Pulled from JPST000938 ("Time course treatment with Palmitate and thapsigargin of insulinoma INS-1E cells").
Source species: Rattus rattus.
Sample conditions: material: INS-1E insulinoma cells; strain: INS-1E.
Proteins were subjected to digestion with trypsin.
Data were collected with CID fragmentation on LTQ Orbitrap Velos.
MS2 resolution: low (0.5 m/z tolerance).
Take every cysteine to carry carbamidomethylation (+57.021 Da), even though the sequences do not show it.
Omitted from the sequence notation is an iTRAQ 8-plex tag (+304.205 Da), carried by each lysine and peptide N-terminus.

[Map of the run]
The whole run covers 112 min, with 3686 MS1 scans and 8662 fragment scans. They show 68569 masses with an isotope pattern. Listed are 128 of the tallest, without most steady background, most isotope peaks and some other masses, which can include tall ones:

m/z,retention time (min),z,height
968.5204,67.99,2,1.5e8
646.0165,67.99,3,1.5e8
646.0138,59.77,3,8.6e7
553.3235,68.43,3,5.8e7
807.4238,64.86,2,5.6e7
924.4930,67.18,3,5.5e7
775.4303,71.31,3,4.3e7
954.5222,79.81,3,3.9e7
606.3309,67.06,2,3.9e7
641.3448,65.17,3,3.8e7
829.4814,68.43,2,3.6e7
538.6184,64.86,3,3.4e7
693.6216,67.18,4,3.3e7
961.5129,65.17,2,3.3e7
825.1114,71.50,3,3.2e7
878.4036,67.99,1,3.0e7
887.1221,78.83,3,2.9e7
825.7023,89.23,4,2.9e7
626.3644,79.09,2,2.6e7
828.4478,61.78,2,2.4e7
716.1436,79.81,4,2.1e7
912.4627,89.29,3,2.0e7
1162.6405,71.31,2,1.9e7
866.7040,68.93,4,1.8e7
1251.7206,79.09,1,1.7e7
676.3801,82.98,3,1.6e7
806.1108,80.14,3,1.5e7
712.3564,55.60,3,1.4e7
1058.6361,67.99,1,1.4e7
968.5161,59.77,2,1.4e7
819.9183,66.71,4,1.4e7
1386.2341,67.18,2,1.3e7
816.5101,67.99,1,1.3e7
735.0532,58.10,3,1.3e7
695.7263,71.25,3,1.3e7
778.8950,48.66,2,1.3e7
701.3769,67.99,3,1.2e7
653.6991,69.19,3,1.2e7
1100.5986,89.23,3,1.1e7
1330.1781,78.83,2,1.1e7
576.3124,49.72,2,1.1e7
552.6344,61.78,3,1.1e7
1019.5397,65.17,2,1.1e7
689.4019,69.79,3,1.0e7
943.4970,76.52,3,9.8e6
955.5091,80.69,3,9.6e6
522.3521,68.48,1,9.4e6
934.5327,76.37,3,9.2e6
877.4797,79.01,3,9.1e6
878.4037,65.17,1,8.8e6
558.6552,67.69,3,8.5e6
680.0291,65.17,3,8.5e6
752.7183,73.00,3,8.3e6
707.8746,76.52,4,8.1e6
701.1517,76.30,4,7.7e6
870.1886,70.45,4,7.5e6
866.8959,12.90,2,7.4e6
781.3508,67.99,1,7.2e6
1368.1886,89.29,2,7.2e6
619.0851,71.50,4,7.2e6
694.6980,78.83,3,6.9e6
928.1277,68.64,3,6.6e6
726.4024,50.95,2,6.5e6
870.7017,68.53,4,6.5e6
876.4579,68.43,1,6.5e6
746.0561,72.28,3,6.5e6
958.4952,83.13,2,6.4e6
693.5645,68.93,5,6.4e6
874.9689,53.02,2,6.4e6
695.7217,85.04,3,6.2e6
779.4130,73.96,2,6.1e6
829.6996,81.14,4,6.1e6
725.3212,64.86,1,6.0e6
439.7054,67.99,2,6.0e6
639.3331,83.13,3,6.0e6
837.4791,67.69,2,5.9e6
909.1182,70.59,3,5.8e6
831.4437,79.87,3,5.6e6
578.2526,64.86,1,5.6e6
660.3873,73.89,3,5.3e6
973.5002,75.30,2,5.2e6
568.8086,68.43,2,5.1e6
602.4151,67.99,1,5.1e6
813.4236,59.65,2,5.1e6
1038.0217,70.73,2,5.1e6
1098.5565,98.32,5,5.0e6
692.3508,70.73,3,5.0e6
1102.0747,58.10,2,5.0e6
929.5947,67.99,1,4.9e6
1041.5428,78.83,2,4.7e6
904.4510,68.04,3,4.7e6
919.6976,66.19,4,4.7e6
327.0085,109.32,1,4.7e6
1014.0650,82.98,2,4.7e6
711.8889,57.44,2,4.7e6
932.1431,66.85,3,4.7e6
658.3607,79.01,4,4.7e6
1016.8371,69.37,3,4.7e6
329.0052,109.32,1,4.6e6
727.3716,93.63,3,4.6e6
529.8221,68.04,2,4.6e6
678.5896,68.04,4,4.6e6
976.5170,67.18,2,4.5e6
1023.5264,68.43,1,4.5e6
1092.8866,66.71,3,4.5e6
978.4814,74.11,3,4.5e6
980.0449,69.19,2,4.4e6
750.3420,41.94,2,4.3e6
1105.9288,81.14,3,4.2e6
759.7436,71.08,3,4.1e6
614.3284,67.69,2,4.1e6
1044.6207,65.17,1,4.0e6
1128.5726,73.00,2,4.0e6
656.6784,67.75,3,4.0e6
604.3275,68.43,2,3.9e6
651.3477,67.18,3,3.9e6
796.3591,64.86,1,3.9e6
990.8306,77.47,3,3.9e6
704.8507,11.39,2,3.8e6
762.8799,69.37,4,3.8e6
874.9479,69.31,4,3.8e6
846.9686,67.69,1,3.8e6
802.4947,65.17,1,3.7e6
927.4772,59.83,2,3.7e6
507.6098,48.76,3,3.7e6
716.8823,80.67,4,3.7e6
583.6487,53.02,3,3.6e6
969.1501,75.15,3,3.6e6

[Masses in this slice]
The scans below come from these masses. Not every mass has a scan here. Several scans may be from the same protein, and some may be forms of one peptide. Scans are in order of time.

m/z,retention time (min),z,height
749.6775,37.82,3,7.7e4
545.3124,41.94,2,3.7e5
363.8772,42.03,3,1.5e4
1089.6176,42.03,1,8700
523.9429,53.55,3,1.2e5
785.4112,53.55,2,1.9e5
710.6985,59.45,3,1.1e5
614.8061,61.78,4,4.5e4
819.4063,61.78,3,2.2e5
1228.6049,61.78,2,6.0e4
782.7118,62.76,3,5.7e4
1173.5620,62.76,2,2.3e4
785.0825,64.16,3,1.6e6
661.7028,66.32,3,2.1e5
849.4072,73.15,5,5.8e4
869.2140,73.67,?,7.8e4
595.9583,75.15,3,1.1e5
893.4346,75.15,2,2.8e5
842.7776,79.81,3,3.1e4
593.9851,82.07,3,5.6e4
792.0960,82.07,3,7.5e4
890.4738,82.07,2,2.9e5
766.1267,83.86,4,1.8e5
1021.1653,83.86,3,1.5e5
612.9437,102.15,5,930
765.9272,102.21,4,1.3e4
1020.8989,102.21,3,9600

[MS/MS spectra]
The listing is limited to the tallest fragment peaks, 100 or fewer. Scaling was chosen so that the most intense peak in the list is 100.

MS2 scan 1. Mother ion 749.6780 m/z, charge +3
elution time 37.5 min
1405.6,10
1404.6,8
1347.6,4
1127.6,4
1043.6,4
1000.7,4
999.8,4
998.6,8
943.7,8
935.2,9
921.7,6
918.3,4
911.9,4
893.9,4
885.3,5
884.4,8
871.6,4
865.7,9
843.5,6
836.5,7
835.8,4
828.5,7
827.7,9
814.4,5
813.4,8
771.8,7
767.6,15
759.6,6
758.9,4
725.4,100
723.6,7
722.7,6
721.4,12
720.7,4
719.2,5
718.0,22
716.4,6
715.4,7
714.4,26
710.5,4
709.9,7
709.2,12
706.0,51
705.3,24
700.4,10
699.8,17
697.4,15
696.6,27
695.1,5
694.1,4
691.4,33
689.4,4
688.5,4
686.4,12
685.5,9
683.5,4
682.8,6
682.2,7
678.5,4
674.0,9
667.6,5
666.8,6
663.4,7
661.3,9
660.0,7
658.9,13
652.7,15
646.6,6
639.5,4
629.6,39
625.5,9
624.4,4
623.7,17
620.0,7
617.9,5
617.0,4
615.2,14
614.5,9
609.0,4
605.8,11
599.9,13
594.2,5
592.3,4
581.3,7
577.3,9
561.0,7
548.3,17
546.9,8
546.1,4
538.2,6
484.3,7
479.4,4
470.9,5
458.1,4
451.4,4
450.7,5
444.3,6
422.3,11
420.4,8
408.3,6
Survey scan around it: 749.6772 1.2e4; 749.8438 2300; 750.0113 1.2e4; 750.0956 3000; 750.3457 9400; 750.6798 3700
Fragment ions: no assignments
Call: no confident match

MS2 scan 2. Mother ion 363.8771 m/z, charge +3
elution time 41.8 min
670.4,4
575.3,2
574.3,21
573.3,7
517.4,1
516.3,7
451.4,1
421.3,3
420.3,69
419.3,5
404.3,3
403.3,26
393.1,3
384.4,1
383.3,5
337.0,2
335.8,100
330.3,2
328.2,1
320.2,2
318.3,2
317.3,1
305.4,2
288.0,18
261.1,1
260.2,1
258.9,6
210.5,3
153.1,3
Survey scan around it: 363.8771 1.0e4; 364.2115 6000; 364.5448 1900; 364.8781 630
Fragment ions: y6^2 = 335.8 | b1 = 420.3 | y3 = 403.3 | b3 = 574.3 | b3^2 or y2 = 288.0 | y4 = 516.3 | y5 = 573.3 | y4^2 = 258.9 | y6 = 670.4 | b1 iso1 = 421.3 | y3 iso1 = 404.3 | b3 iso1 = 575.3
Call: DPGLDLR - secure, 99%

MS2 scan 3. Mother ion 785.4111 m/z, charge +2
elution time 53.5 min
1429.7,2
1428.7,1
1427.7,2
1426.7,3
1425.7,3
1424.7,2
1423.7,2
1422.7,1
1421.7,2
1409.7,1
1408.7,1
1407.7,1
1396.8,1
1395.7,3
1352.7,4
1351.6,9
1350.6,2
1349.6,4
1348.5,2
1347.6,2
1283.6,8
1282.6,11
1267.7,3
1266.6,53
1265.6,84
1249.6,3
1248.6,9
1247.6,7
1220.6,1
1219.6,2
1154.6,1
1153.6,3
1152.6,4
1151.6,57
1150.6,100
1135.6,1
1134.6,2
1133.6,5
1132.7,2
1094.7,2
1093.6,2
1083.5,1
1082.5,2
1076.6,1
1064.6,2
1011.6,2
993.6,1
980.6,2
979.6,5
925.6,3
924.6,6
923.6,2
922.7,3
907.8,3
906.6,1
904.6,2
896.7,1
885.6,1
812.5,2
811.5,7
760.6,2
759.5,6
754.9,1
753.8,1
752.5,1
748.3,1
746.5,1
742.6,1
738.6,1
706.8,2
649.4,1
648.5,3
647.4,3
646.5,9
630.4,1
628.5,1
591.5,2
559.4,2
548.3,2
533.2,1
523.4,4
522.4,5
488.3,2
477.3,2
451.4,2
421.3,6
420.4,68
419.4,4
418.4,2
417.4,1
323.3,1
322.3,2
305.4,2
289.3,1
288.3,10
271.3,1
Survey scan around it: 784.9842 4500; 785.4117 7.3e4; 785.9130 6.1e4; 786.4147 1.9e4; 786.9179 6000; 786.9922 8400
Fragment ions: y11 = 1150.6 | b10-NH3 = 1265.6 | b1 = 420.4 | y11 iso1 = 1151.6 | b10-NH3 iso1 = 1266.6 | b10 = 1282.6 | y2 = 288.3 | y6 = 646.5 | b10 iso1 = 1283.6 | b5 = 811.5 | y7 = 759.5 | b1 iso1 = 421.3 | b6 = 924.6 | y9 = 979.6 | y11-NH3 = 1133.6 | b6 iso1 = 925.6 | b4 = 648.5 | y8 = 922.7 | y6 iso1 = 647.4 | b11 = 1395.7 | y10 = 1093.6 | b3 = 591.5 | b5 iso1 = 812.5 | y7 iso1 = 760.6 | y4 = 488.3 | b7 = 1011.6 | y11-H2O = 1132.7 | y9 iso1 = 980.6 | y5 = 559.4 | y8 iso1 = 923.6 | y11-NH3 iso1 = 1134.6 | y10 iso1 = 1094.7 | b11 iso1 = 1396.8 | b4 iso1 = 649.4
Call: DGNGYISAAELR - secure, 99%

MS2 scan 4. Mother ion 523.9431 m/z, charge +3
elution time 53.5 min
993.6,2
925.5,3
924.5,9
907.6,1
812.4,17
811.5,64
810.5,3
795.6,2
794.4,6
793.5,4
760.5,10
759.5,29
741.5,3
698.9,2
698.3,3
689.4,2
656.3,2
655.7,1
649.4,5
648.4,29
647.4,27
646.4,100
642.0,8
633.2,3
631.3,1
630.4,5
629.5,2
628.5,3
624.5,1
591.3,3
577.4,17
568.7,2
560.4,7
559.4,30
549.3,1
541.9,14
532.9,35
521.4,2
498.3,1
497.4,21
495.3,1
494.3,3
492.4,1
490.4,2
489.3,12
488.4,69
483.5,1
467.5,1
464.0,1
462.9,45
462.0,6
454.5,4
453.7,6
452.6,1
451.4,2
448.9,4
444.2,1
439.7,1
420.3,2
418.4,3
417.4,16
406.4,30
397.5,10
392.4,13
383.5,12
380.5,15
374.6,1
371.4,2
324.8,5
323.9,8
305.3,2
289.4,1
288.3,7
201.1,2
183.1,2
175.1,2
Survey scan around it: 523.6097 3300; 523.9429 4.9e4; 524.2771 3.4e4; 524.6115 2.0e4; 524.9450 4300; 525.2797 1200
Same neutral mass as scan 3, at another charge and at about the same time. Shared peaks include scan 3's b4, b5, b6, y2, y4, y5, y6 and y7.
Fragment ions: y6 = 646.4 | y4 = 488.4 | b5 = 811.5 | b6^2 = 462.9 | b8-H2O^2 = 532.9 | b5^2 = 406.4 | y5 = 559.4 | b4 = 648.4 | y7 = 759.5 | y6 iso1 = 647.4 | b7-H2O^2 = 497.4 | b9^2 = 577.4 | b5 iso1 = 812.4 | y3 = 417.4 | y7^2 = 380.5 | b8^2 = 541.9 | a1 = 392.4 | y4 iso1 = 489.3 | y7 iso1 = 760.5 | b6 = 924.5 | y6^2 = 323.9 | b10^2 = 642.0 | y2 = 288.3 | y5 iso1 = 560.4 | y8^2 = 462.0 | b5-NH3 = 794.4 | b4-H2O = 630.4 | b4 iso1 = 649.4 | b5-H2O = 793.5 | b6 iso1 = 925.5 | y3 iso1 = 418.4 | b11^2 = 698.3 | y7-H2O = 741.5 | b3 = 591.3 | b7-H2O = 993.6 | y7-H2O^2 = 371.4 | b5-NH3 iso1 = 795.6 | b4-H2O iso1 = 631.3
Call: DGNGYISAAELR - secure, 99%

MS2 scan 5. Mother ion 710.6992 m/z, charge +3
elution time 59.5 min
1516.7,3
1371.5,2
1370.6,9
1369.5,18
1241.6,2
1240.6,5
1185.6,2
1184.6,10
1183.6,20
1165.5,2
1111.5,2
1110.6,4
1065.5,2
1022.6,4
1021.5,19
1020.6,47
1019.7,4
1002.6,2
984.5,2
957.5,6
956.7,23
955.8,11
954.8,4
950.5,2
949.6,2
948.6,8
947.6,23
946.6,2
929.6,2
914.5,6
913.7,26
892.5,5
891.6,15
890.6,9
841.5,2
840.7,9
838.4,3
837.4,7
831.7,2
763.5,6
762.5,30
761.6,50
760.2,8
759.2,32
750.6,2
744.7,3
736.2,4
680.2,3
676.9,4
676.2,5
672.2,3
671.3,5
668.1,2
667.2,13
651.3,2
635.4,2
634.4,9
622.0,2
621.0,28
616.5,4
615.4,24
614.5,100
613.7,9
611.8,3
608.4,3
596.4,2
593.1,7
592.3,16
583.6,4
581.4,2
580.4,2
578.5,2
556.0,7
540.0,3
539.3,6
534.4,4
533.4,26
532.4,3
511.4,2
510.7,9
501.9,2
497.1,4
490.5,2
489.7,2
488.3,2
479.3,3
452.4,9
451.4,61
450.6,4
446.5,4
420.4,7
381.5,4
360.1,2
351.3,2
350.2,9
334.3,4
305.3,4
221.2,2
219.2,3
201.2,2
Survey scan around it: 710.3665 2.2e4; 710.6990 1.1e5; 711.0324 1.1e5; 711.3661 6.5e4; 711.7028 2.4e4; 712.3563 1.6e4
Fragment ions: y2 = 614.5 | y1 = 451.4 | y3 = 761.6 | b6 = 1020.6 | b10^2 = 759.2 | b2 = 533.4 | y2 iso1 = 615.4 | y5 = 947.6 | b7 = 1183.6 | b6 iso1 = 1021.5 | b7^2 = 592.3 | b5 = 891.6 | b7 iso1 = 1184.6 | b11^2 = 840.7 | y1 iso1 = 452.4 | y4 = 890.6 | b6^2 = 510.7 | b3 = 634.4 | y5 iso1 = 948.6 | y6^2 = 556.0 | b1 = 420.4 | b5 iso1 = 892.5 | b2 iso1 = 534.4 | y6 = 1110.6 | b10 = 1516.7 | b6-H2O = 1002.6 | y6 iso1 = 1111.5 | b3 iso1 = 635.4
Call: DITQEEYGEFYK - secure, 99%

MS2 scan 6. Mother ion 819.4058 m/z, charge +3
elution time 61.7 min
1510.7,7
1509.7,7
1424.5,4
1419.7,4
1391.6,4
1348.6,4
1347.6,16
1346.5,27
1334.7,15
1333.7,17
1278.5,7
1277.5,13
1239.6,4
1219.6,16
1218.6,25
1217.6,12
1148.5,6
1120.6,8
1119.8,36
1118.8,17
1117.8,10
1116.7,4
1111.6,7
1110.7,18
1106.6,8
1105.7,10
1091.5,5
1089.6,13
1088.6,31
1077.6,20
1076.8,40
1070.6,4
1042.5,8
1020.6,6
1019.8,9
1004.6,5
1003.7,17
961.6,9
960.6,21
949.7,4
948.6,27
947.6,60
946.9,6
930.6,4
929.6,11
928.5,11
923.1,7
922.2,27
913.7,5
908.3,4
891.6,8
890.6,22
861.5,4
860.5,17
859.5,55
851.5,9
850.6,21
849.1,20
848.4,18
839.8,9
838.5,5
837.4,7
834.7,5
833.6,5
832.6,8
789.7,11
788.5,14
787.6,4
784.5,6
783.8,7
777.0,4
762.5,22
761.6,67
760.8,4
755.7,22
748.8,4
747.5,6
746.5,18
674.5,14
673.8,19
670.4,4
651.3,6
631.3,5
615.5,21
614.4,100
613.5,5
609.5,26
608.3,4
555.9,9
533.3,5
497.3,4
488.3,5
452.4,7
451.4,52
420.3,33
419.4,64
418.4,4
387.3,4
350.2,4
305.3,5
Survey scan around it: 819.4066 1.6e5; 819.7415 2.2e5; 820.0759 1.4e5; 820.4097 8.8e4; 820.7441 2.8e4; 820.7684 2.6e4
Relative to scan 5, the neutral mass is about 326.12 Da heavier. Recurring here: that scan's y1, y2, y3, y4, y5, y6 and y6^2. Shifted by that mass, divided by the ion's charge: that scan's b2 to 859.5 (b5 here), b3 to 960.6 (b6 here), b5 to 1217.6 (b8 here), b6^2 to 673.8 (b9^2 here), b7 to 1509.7 (b10 here).
Fragment ions: y2 = 614.4 | y3 = 761.6 | b1 = 419.4 | y5 = 947.6 | b5 = 859.5 | y1 = 451.4 | b7 = 1088.6 | b13^2 = 922.2 | y5 iso1 = 948.6 | b8^2 = 609.5 | b10^2 = 755.7 | y3 iso1 = 762.5 | y4 = 890.6 | y2 iso1 = 615.5 | b6 = 960.6 | b9^2 = 673.8 | y6 = 1110.7 | b4 or b10-H2O^2 = 746.5 | b12^2 = 848.4 | b14^2 = 1003.7 | b5 iso1 = 860.5 | b7 iso1 = 1089.6 | b8 = 1217.6 | y5-H2O = 929.6 | y14^2 = 1019.8 | y6^2 = 555.9 | b6 iso1 = 961.6 | y4 iso1 = 891.6 | y1 iso1 = 452.4 | b10 iso1 = 1510.7 | y6 iso1 = 1111.6 | b10 = 1509.7 | a2 = 488.3 | b3-H2O = 613.5 | b3 = 631.3 | b7-H2O = 1070.6
Call: NPDDITQEEYGEFYK - secure, 99%

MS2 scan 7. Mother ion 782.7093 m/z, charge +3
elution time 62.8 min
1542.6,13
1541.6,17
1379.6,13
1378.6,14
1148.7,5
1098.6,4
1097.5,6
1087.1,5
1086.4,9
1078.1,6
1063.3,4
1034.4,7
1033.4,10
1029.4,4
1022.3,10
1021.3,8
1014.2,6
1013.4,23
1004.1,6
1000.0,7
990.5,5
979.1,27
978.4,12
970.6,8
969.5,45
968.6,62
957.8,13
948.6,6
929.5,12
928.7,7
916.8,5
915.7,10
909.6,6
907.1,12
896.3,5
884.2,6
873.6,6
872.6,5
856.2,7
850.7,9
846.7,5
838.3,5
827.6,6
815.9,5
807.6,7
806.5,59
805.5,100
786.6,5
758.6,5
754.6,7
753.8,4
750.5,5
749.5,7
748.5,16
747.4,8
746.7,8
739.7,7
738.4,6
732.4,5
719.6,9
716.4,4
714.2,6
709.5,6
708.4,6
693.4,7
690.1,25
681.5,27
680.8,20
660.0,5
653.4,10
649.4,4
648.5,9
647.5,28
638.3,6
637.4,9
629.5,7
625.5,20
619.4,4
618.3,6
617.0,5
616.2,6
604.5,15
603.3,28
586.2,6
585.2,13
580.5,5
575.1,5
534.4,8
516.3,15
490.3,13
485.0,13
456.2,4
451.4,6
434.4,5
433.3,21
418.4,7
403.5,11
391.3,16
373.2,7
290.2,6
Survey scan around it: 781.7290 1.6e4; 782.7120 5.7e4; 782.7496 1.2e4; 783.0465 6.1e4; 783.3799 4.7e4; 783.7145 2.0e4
Fragment ions: y7 = 805.5 | y8 = 968.6 | y7 iso1 = 806.5 | y8 iso1 = 969.5 | b3 = 647.5 | b9^2 = 690.1 | b1 = 433.3 | b8^2 = 625.5 | b9-H2O^2 = 680.8 | b10 = 1541.6 | a4 = 748.5 | y3 = 391.3 | b2-H2O = 516.3 | b9 = 1378.6 | b9 iso1 = 1379.6 | b10 iso1 = 1542.6 | y4 = 490.3 | y8^2 = 485.0 | y16^2 = 957.8 | y15^2 = 907.1 | b14^2 = 978.4 | y7^2 = 403.5 | b15^2 = 1022.3 | b3 iso1 = 648.5 | y14^2 = 850.7 | y5 = 637.4 | b16^2 = 1086.4 | b2 = 534.4 | b3-H2O = 629.5 | y3-H2O = 373.2 | y9 = 1097.5 | y6 = 708.4 | b5 = 873.6 | b7 = 1148.7 | b1 iso1 = 434.4 | y9 iso1 = 1098.6
Call: QTLEPCDTEYPAFVSER - secure, 99%

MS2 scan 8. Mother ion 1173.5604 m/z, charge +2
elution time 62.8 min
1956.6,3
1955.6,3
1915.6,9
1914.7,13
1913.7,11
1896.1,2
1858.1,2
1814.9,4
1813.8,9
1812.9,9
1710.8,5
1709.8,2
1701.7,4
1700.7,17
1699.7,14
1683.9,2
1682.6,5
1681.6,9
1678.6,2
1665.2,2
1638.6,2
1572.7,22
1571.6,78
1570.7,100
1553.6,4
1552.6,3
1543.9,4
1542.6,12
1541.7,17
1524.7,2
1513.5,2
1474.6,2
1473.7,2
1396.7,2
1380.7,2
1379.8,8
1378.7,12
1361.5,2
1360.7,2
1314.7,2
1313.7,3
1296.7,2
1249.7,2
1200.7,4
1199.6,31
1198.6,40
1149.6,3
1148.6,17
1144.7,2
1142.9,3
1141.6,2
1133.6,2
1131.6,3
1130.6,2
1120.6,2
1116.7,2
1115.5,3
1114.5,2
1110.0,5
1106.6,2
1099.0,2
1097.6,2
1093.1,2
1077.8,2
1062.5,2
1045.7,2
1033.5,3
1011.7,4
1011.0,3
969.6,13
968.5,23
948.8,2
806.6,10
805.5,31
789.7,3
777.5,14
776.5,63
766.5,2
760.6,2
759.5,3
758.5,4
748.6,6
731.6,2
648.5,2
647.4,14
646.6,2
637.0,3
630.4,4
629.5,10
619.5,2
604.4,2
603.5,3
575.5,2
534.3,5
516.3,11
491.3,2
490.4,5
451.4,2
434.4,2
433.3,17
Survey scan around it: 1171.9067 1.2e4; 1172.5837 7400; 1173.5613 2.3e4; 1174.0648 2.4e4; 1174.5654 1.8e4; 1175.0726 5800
Same neutral mass as scan 7, in a different charge state and at about the same time. The peaks in common include scan 7's b2, b3, b7, b9, b10, y4, y7 and y8.
Fragment ions: y13 = 1570.7 | y13 iso1 = 1571.6 | b4 = 776.5 | y10 = 1198.6 | y7 = 805.5 | y10 iso1 = 1199.6 | y8 = 968.5 | y14 iso1 = 1700.7 | b10 = 1541.7 | b1 = 433.3 | b7 = 1148.6 | b3 = 647.4 | y14 = 1699.7 | b4 iso1 = 777.5 | y16 iso1 = 1914.7 | y8 iso1 = 969.6 | b9 = 1378.7 | b10 iso1 = 1542.6 | b2-H2O = 516.3 | y16 = 1913.7 | y7 iso1 = 806.6 | b3-H2O = 629.5 | y15 = 1812.9 | y15 iso1 = 1813.8 | b9 iso1 = 1379.8 | a4 = 748.6 | y4 = 490.4 | b2 = 534.3 | y13-NH3 = 1553.6 | b4-H2O = 758.5 | b7 iso1 = 1149.6 | b7-NH3 = 1131.6 | y13-H2O = 1552.6 | b6 = 1033.5 | y11 = 1313.7 | b9-H2O = 1360.7 | b7-H2O = 1130.6 | b3 iso1 = 648.5 | b10-NH3 = 1524.7 | b1 iso1 = 434.4 | y11-NH3 = 1296.7 | y12 = 1473.7 | y11 iso1 = 1314.7 | y12 iso1 = 1474.6 | y4 iso1 = 491.3 | b12 = 1709.8
Call: QTLEPCDTEYPAFVSER - secure, 99%

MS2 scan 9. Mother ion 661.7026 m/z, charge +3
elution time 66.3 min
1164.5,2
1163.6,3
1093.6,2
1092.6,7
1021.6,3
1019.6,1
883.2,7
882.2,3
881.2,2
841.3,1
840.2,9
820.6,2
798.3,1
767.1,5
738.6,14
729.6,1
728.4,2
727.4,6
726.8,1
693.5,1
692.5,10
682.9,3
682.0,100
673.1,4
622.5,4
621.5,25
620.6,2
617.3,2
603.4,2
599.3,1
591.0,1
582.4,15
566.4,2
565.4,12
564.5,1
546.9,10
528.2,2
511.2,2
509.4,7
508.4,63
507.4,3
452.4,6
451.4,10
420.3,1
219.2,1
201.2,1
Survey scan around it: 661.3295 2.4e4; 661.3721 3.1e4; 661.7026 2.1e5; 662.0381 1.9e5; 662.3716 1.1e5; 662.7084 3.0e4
Fragment ions: b10^2 = 682.0 | y2 = 508.4 | y3 = 621.5 | b8^2 = 582.4 | b11^2 = 738.6 | b2 = 565.4 | y4 = 692.5 | y1 = 451.4 | y2 iso1 = 509.4 | b7 = 1092.6 | b12^2 = 767.1 | y3 iso1 = 622.5 | b10-H2O^2 = 673.1 | b6 = 1021.6 | b8 = 1163.6 | b2 iso1 = 566.4 | b7 iso1 = 1093.6 | b8 iso1 = 1164.5 | y4 iso1 = 693.5
Call: FLPDDEAAQALGK - secure, 99%

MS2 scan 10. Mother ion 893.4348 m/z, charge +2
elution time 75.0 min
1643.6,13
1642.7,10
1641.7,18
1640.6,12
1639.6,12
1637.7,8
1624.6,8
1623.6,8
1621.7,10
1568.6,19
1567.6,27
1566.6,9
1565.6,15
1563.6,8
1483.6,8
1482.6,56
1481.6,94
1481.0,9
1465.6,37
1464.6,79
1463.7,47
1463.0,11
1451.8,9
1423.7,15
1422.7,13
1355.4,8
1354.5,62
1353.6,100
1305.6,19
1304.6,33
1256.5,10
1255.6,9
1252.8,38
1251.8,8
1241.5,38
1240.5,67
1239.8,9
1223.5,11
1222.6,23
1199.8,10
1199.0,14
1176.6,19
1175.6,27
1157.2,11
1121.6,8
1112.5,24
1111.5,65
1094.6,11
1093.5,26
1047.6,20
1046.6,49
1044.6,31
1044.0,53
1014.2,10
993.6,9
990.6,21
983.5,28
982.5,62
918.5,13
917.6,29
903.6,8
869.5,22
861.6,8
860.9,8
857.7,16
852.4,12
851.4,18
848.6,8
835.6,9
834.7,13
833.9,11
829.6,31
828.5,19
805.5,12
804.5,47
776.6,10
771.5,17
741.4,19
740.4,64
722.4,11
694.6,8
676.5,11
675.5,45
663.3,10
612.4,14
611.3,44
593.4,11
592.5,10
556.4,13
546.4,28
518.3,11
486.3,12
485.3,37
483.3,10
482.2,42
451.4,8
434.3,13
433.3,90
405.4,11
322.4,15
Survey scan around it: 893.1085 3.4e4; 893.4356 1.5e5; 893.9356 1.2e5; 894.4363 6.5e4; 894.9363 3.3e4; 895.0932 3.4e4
Fragment ions: y10 = 1353.6 | b1 = 433.3 | y9 = 1240.5 | y8 = 1111.5 | y5 = 740.4 | y10 iso1 = 1354.5 | y7 = 982.5 | b6 = 1046.6 | b4 = 804.5 | b3 = 675.5 | y4 = 611.3 | y3 = 482.2 | y9 iso1 = 1241.5 | b8 = 1304.6 | b5 = 917.6 | b2 = 546.4 | y7 iso1 = 983.5 | b7 = 1175.6 | y8-H2O = 1093.5 | y8 iso1 = 1112.5 | y9-H2O = 1222.6 | y6 = 869.5 | b6 iso1 = 1047.6 | b7 iso1 = 1176.6 | y5 iso1 = 741.4 | b8 iso1 = 1305.6 | y6-H2O = 851.4 | y4 iso1 = 612.4 | y8^2 = 556.4 | b5 iso1 = 918.5 | b1 iso1 = 434.3 | y6-H2O iso1 = 852.4 | b4 iso1 = 805.5 | a2 = 518.3 | y8-H2O iso1 = 1094.6 | a1 = 405.4 | b3 iso1 = 676.5 | a4 = 776.6 | y3 iso1 = 483.3 | b9 = 1451.8
Call: QLEELEEEFCR - secure, 99%

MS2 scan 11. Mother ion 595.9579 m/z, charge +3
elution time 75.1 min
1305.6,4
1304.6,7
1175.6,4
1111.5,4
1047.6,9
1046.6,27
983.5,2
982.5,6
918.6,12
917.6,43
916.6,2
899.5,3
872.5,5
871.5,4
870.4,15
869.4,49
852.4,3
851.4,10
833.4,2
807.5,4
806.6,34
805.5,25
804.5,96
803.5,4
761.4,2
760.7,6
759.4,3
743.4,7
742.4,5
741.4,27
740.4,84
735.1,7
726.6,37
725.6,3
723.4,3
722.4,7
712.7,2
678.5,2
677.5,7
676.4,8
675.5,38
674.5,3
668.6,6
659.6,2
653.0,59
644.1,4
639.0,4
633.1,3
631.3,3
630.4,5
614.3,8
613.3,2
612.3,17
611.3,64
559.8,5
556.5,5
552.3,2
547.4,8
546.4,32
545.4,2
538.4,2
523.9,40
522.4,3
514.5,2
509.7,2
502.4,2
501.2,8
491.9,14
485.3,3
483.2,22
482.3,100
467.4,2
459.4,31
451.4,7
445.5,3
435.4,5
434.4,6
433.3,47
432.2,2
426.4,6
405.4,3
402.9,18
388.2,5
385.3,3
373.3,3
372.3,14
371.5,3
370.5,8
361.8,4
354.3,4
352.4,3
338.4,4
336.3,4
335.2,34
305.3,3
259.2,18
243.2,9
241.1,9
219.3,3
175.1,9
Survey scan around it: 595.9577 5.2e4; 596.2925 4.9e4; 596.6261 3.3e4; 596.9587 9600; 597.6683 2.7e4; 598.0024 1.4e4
The same neutral mass as scan 10, at another charge and at about the same time. The peaks in common include that scan's b8, y3, y4, y5, y6, y7, y8 and y8^2.
Fragment ions: y3 = 482.3 | b4 = 804.5 | y5 = 740.4 | y4 = 611.3 | b8^2 = 653.0 | y6 = 869.4 | b1 = 433.3 | b5 = 917.6 | b6^2 = 523.9 | b3 = 675.5 | b9^2 = 726.6 | y2 = 335.2 | b10^2 = 806.6 | b2 = 546.4 | b5^2 = 459.4 | y5 iso1 = 741.4 | b6 = 1046.6 | b4 iso1 = 805.5 | y3 iso1 = 483.2 | b4^2 = 402.9 | y4 iso1 = 612.3 | y6 iso1 = 870.4 | y7^2 = 491.9 | b5 iso1 = 918.6 | y6-H2O = 851.4 | y1 = 175.1 | b6 iso1 = 1047.6 | b2 iso1 = 547.4 | b3 iso1 = 676.4 | y5-H2O = 722.4 | b8 = 1304.6 | y7 = 982.5 | b1 iso1 = 434.4 | y8^2 = 556.5 | b8 iso1 = 1305.6 | y8 = 1111.5 | b7 = 1175.6 | y6-H2O iso1 = 852.4 | b5-H2O = 899.5 | a1 = 405.4 | y7 iso1 = 983.5
Call: QLEELEEEFCR - secure, 99%

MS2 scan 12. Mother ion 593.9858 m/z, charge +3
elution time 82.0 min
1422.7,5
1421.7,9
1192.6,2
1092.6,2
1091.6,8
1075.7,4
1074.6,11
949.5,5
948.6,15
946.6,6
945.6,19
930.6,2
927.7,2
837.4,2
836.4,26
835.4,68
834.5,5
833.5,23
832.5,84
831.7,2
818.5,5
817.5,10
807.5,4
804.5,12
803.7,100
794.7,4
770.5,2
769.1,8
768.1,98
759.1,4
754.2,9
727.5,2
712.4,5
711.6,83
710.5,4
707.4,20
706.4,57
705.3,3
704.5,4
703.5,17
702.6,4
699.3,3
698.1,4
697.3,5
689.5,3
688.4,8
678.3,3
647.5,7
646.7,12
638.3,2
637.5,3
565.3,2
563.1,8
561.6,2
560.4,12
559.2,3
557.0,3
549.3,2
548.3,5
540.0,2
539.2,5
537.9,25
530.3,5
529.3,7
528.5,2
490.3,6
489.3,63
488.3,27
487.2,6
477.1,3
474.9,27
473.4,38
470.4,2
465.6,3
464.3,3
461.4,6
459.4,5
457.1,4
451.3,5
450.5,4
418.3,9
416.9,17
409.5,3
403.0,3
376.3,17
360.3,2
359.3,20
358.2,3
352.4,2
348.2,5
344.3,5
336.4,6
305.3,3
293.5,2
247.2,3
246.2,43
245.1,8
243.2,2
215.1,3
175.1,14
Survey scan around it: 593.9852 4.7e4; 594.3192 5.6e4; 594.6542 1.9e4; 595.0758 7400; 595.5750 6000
Fragment ions: b11^2 = 803.7 | b10^2 = 768.1 | b5 = 832.5 | b9^2 = 711.6 | y6 = 835.4 | b2 = 489.3 | y5 = 706.4 | y2 = 246.2 | b6^2 = 473.4 | y4 = 488.3 | y7^2 = 474.9 | y6 iso1 = 836.4 | b7^2 = 537.9 | b5 iso1 = 833.5 | y5 iso1 = 707.4 | y3 = 359.3 | b6 = 945.6 | b1 = 376.3 | b4 = 703.5 | b5^2 = 416.9 | y7 = 948.6 | y1 = 175.1 | a3 = 560.4 | b8^2 or y10^2 = 646.7 | b7 = 1074.6 | y6-H2O = 817.5 | b9 = 1421.7 | y6^2 = 418.3 | y5-H2O = 688.4 | a2 = 461.4 | b2 iso1 = 490.3 | b6 iso1 = 946.6 | y7 iso1 = 949.5 | b9 iso1 = 1422.7 | y6-H2O iso1 = 818.5 | b4 iso1 = 704.5 | b7 iso1 = 1075.7 | y5-H2O iso1 = 689.5 | y3 iso1 = 360.3 | y4-H2O = 470.4 | y9 = 1192.6 | y7-H2O = 930.6
Call: ALVDELEW[+31.9898]EIAR - probable, 90%

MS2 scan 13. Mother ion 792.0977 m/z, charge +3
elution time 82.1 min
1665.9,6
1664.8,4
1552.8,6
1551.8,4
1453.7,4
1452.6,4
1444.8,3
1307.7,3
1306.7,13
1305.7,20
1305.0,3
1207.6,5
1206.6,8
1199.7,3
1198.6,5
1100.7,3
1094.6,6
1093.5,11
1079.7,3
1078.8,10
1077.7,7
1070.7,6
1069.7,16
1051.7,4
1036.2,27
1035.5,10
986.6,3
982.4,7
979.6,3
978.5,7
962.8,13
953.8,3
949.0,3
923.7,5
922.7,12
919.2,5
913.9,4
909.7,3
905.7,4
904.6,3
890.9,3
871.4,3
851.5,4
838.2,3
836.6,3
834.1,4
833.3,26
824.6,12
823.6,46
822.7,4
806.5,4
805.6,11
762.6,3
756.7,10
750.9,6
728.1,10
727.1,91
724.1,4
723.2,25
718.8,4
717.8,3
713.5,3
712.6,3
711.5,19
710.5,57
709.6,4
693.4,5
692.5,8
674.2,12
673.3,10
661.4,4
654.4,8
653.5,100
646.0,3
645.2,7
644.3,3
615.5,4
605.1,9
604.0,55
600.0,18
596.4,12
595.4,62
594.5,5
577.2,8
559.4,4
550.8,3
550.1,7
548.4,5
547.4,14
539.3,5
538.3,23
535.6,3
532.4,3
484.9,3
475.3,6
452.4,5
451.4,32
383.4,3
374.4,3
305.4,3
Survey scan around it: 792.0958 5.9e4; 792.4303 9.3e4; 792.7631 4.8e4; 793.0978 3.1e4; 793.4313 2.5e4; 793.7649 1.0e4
Fragment ions: b9^2 = 653.5 | b10^2 = 727.1 | y3 = 595.4 | y4 = 710.5 | b8^2 = 604.0 | y5 = 823.6 | y1 = 451.4 | b12^2 = 833.3 | y2 or a2 = 538.3 | b9 = 1305.7 | y4 iso1 = 711.5 | y7 = 1069.7 | b7^2 = 547.4 | b9 iso1 = 1306.7 | b15^2 = 962.8 | y5 iso1 = 824.6 | y3 iso1 = 596.4 | y6 = 922.7 | b7 = 1093.5 | y5-H2O = 805.6 | y4-H2O = 692.5 | b8 = 1206.6 | b6 = 978.5 | y7 iso1 = 1070.7 | b7 iso1 = 1094.6 | b8 iso1 = 1207.6 | y6 iso1 = 923.7 | b14^2 = 919.2 | y1 iso1 = 452.4 | y7-H2O = 1051.7 | b11 = 1551.8 | y6-H2O = 904.6 | b6 iso1 = 979.6
Call: CTEGP[+15.9949]IDLVFVIDGSK - favoured, 65%

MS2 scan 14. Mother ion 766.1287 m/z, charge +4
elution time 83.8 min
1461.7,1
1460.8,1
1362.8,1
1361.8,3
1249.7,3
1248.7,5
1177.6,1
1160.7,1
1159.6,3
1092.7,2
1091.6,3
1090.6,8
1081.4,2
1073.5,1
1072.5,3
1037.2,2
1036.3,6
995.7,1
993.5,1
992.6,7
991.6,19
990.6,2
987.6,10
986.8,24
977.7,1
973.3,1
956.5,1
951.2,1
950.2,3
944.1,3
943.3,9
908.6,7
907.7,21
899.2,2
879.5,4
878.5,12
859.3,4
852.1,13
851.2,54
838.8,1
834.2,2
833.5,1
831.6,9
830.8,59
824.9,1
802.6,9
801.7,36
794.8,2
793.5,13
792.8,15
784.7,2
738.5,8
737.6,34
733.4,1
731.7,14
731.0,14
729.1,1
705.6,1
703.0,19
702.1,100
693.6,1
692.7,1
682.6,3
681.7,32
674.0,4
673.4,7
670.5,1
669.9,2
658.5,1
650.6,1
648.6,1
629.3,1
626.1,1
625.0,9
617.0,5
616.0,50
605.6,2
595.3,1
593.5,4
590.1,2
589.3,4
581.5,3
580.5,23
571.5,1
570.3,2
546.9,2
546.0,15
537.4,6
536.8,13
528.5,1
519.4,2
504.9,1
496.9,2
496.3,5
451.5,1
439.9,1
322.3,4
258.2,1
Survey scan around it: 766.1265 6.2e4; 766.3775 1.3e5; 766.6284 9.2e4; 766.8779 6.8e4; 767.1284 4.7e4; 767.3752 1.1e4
Fragment ions: y12^2 = 702.1 | b13^2 = 830.8 | y15^2 = 851.2 | y14^2 = 801.7 | y13^2 = 737.6 | b10^2 = 681.7 | y18^2 or b16-H2O^2 = 986.8 | y16^2 = 907.7 | b6 = 991.6 | y14-NH3^2 or y14-H2O^2 = 792.8 | b7^2 = 546.0 | b11^2 = 731.0 | y9^2 = 536.8 | b5 = 878.5 | b9^2 = 625.0 | y17^2 = 943.3 | b7 = 1090.6 | b6 iso1 = 992.6 | y11^2 = 673.4 | y19^2 = 1036.3 | b9 = 1248.7 | y2 = 322.3 | y10^2 = 593.5 | b14^2 = 859.3 | b5 iso1 = 879.5 | y9 = 1072.5 | b7 iso1 = 1091.6 | b10 = 1361.8 | b8-H2O = 1159.6 | b9 iso1 = 1249.7 | b10 iso1 = 1362.8 | y9 iso1 = 1073.5 | b8-H2O iso1 = 1160.7
Call: TIEDDLVSALVQAGCIPENHGTDM[+15.9949]R - secure, 99%

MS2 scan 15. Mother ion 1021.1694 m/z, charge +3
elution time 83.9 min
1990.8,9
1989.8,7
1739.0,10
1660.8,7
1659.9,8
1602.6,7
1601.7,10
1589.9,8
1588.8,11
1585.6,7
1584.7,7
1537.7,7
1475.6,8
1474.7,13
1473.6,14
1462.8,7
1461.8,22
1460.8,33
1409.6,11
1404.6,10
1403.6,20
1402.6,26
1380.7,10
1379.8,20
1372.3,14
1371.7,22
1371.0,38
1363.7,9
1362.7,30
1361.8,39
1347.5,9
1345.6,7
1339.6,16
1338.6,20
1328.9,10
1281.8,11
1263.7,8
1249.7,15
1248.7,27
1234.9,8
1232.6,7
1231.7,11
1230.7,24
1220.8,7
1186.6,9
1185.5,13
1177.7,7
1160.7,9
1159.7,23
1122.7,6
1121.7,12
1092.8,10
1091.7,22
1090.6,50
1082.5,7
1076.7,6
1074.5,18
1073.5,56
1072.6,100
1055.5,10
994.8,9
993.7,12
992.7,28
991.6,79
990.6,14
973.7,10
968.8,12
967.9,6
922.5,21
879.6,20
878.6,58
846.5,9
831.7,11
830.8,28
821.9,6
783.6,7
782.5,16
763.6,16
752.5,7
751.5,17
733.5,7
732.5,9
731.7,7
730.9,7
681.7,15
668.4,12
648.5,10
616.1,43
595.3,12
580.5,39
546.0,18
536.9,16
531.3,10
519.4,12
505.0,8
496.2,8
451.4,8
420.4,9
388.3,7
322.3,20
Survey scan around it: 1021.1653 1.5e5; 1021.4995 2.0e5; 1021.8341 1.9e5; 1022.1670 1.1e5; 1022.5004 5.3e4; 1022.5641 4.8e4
The same neutral mass as scan 14, at another charge and at about the same time. The peaks in common include that scan's b7, b7^2, b9, b10, b13^2, y2, y9 and y9^2.
Fragment ions: y9 = 1072.6 | b6 = 991.6 | b5 = 878.6 | y9 iso1 = 1073.5 | b7 = 1090.6 | b10 = 1361.8 | b23^2 = 1371.0 | b11 = 1460.8 | b10 iso1 = 1362.7 | b13^2 = 830.8 | b6 iso1 = 992.7 | b9 = 1248.7 | y12 = 1402.6 | b9-H2O = 1230.7 | b8-H2O = 1159.7 | b11 iso1 = 1461.8 | b7 iso1 = 1091.7 | y12 iso1 = 1403.6 | y2 = 322.3 | b5 iso1 = 879.6 | b7^2 = 546.0 | b4 = 763.6 | y9^2 = 536.9 | b9 iso1 = 1249.7 | y13 = 1473.6 | y13 iso1 = 1474.7 | y10 = 1185.5 | y5 = 595.3 | b2 = 519.4 | b12 = 1588.8 | b9-H2O iso1 = 1231.7 | y24^2 = 1328.9 | y14 = 1601.7 | y9-NH3 = 1055.5 | b3 = 648.5 | b6-H2O = 973.7 | y7 = 846.5 | b8-H2O iso1 = 1160.7 | y10 iso1 = 1186.6 | y6 = 732.5 | b12 iso1 = 1589.9 | b13 = 1659.9 | y14 iso1 = 1602.6 | y11 = 1345.6 | y14-NH3 iso1 = 1585.6 | b8 = 1177.7 | y14-NH3 = 1584.7 | a9 = 1220.8 | b13 iso1 = 1660.8
Call: TIEDDLVSALVQAGCIPENHGTDM[+15.9949]R - secure, 99%

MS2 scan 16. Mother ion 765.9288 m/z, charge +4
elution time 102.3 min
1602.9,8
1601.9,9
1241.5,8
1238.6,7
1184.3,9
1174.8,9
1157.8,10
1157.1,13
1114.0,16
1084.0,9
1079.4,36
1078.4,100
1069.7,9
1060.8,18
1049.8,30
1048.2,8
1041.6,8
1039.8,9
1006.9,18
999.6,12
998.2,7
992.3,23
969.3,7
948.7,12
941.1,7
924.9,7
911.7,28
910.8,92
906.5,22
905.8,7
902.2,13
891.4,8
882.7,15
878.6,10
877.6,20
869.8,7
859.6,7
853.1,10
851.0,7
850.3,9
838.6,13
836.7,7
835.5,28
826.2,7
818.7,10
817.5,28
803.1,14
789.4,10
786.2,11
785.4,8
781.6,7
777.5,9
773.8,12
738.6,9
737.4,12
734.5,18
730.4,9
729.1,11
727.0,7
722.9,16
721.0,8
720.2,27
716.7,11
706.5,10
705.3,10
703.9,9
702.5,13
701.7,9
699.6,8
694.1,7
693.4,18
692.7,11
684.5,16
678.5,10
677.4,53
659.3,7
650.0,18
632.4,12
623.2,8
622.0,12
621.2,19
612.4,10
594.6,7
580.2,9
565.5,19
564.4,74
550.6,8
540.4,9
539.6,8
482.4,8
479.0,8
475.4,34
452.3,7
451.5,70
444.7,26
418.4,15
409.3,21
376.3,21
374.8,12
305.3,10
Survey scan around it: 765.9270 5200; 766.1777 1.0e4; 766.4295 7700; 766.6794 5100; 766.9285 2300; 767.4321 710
Fragment ions: y18^2 = 1078.4 | y15^2 = 910.8 | y2 = 564.4 | y1 = 451.5 | b4 or y3 = 677.4 | b2 = 475.4 | y7 = 1049.8 | b6 = 835.5 | b6-H2O = 817.5 | y16^2 = 992.3 | b7 = 906.5 | b1 = 376.3 | y5 = 877.6 | y2 iso1 = 565.5 | b12^2 = 693.4 | b18^2 = 1006.9 | b12-H2O^2 = 684.5 | y19^2 = 1114.0 | y12^2 = 803.1 | y20^2 = 1157.1 | y13^2 = 838.6 | y6 = 948.7 | b13^2 = 729.1 | b6-H2O iso1 = 818.7 | y5 iso1 = 878.6 | b15^2 = 850.3 | b19-H2O^2 = 1048.2 | b14^2 = 785.4 | b16-H2O^2 = 891.4 | y1 iso1 = 452.3 | y5-H2O = 859.6
Call: AVSDASAGDYGSAIETLVTAISLIK - secure, 99%

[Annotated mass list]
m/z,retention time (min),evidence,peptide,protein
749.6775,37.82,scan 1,unassigned,-
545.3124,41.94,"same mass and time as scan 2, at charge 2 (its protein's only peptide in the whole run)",DPGLDLR,Ester hydrolase C11orf54 homolog (Q5U2Q3) (rests on one peptide)
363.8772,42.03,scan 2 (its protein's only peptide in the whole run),DPGLDLR,Ester hydrolase C11orf54 homolog (Q5U2Q3) (rests on one peptide)
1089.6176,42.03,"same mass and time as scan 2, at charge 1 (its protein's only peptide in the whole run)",DPGLDLR,Ester hydrolase C11orf54 homolog (Q5U2Q3) (rests on one peptide)
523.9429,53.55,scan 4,DGNGYISAAELR,Calm1
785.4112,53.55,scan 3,DGNGYISAAELR,Calm1
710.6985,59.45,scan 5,DITQEEYGEFYK,Hsp90ab1
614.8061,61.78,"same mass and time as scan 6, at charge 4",NPDDITQEEYGEFYK,Hsp90ab1
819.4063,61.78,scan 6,NPDDITQEEYGEFYK,Hsp90ab1
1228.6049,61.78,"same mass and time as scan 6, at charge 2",NPDDITQEEYGEFYK,Hsp90ab1
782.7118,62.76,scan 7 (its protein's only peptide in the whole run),QTLEPCDTEYPAFVSER,Cacna2d3 (rests on one peptide)
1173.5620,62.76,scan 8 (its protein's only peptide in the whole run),QTLEPCDTEYPAFVSER,Cacna2d3 (rests on one peptide)
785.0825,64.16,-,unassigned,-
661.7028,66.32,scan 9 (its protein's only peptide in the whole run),FLPDDEAAQALGK,Cul9 (rests on one peptide)
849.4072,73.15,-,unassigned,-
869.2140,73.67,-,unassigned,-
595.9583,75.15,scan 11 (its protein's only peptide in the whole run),QLEELEEEFCR,Arhgef1 (rests on one peptide)
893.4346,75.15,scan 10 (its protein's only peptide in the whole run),QLEELEEEFCR,Arhgef1 (rests on one peptide)
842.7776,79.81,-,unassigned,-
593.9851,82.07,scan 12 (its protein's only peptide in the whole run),ALVDELEW[+31.9898]EIAR,Cnpy2 (rests on one peptide)
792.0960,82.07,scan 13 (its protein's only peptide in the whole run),CTEGP[+15.9949]IDLVFVIDGSK (uncertain),"Matn2, if the peptide is right (rests on one peptide)"
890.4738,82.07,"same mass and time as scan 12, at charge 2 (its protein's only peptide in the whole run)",ALVDELEW[+31.9898]EIAR,Cnpy2 (rests on one peptide)
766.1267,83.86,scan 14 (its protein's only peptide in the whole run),TIEDDLVSALVQAGCIPENHGTDM[+15.9949]R,Pus1 (rests on one peptide)
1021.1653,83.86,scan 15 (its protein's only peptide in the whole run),TIEDDLVSALVQAGCIPENHGTDM[+15.9949]R,Pus1 (rests on one peptide)
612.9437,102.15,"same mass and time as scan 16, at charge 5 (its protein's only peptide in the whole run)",AVSDASAGDYGSAIETLVTAISLIK,Cpsf6 (rests on one peptide)
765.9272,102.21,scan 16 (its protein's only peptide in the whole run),AVSDASAGDYGSAIETLVTAISLIK,Cpsf6 (rests on one peptide)
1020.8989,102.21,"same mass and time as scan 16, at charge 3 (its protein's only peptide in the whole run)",AVSDASAGDYGSAIETLVTAISLIK,Cpsf6 (rests on one peptide)

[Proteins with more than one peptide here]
- Scans 5 and 6: 2 peptides of Heat shock protein HSP 90-beta (Hsp90ab1, P34058, Rattus norvegicus). These scans cover residues 292-306 of its 724 residues.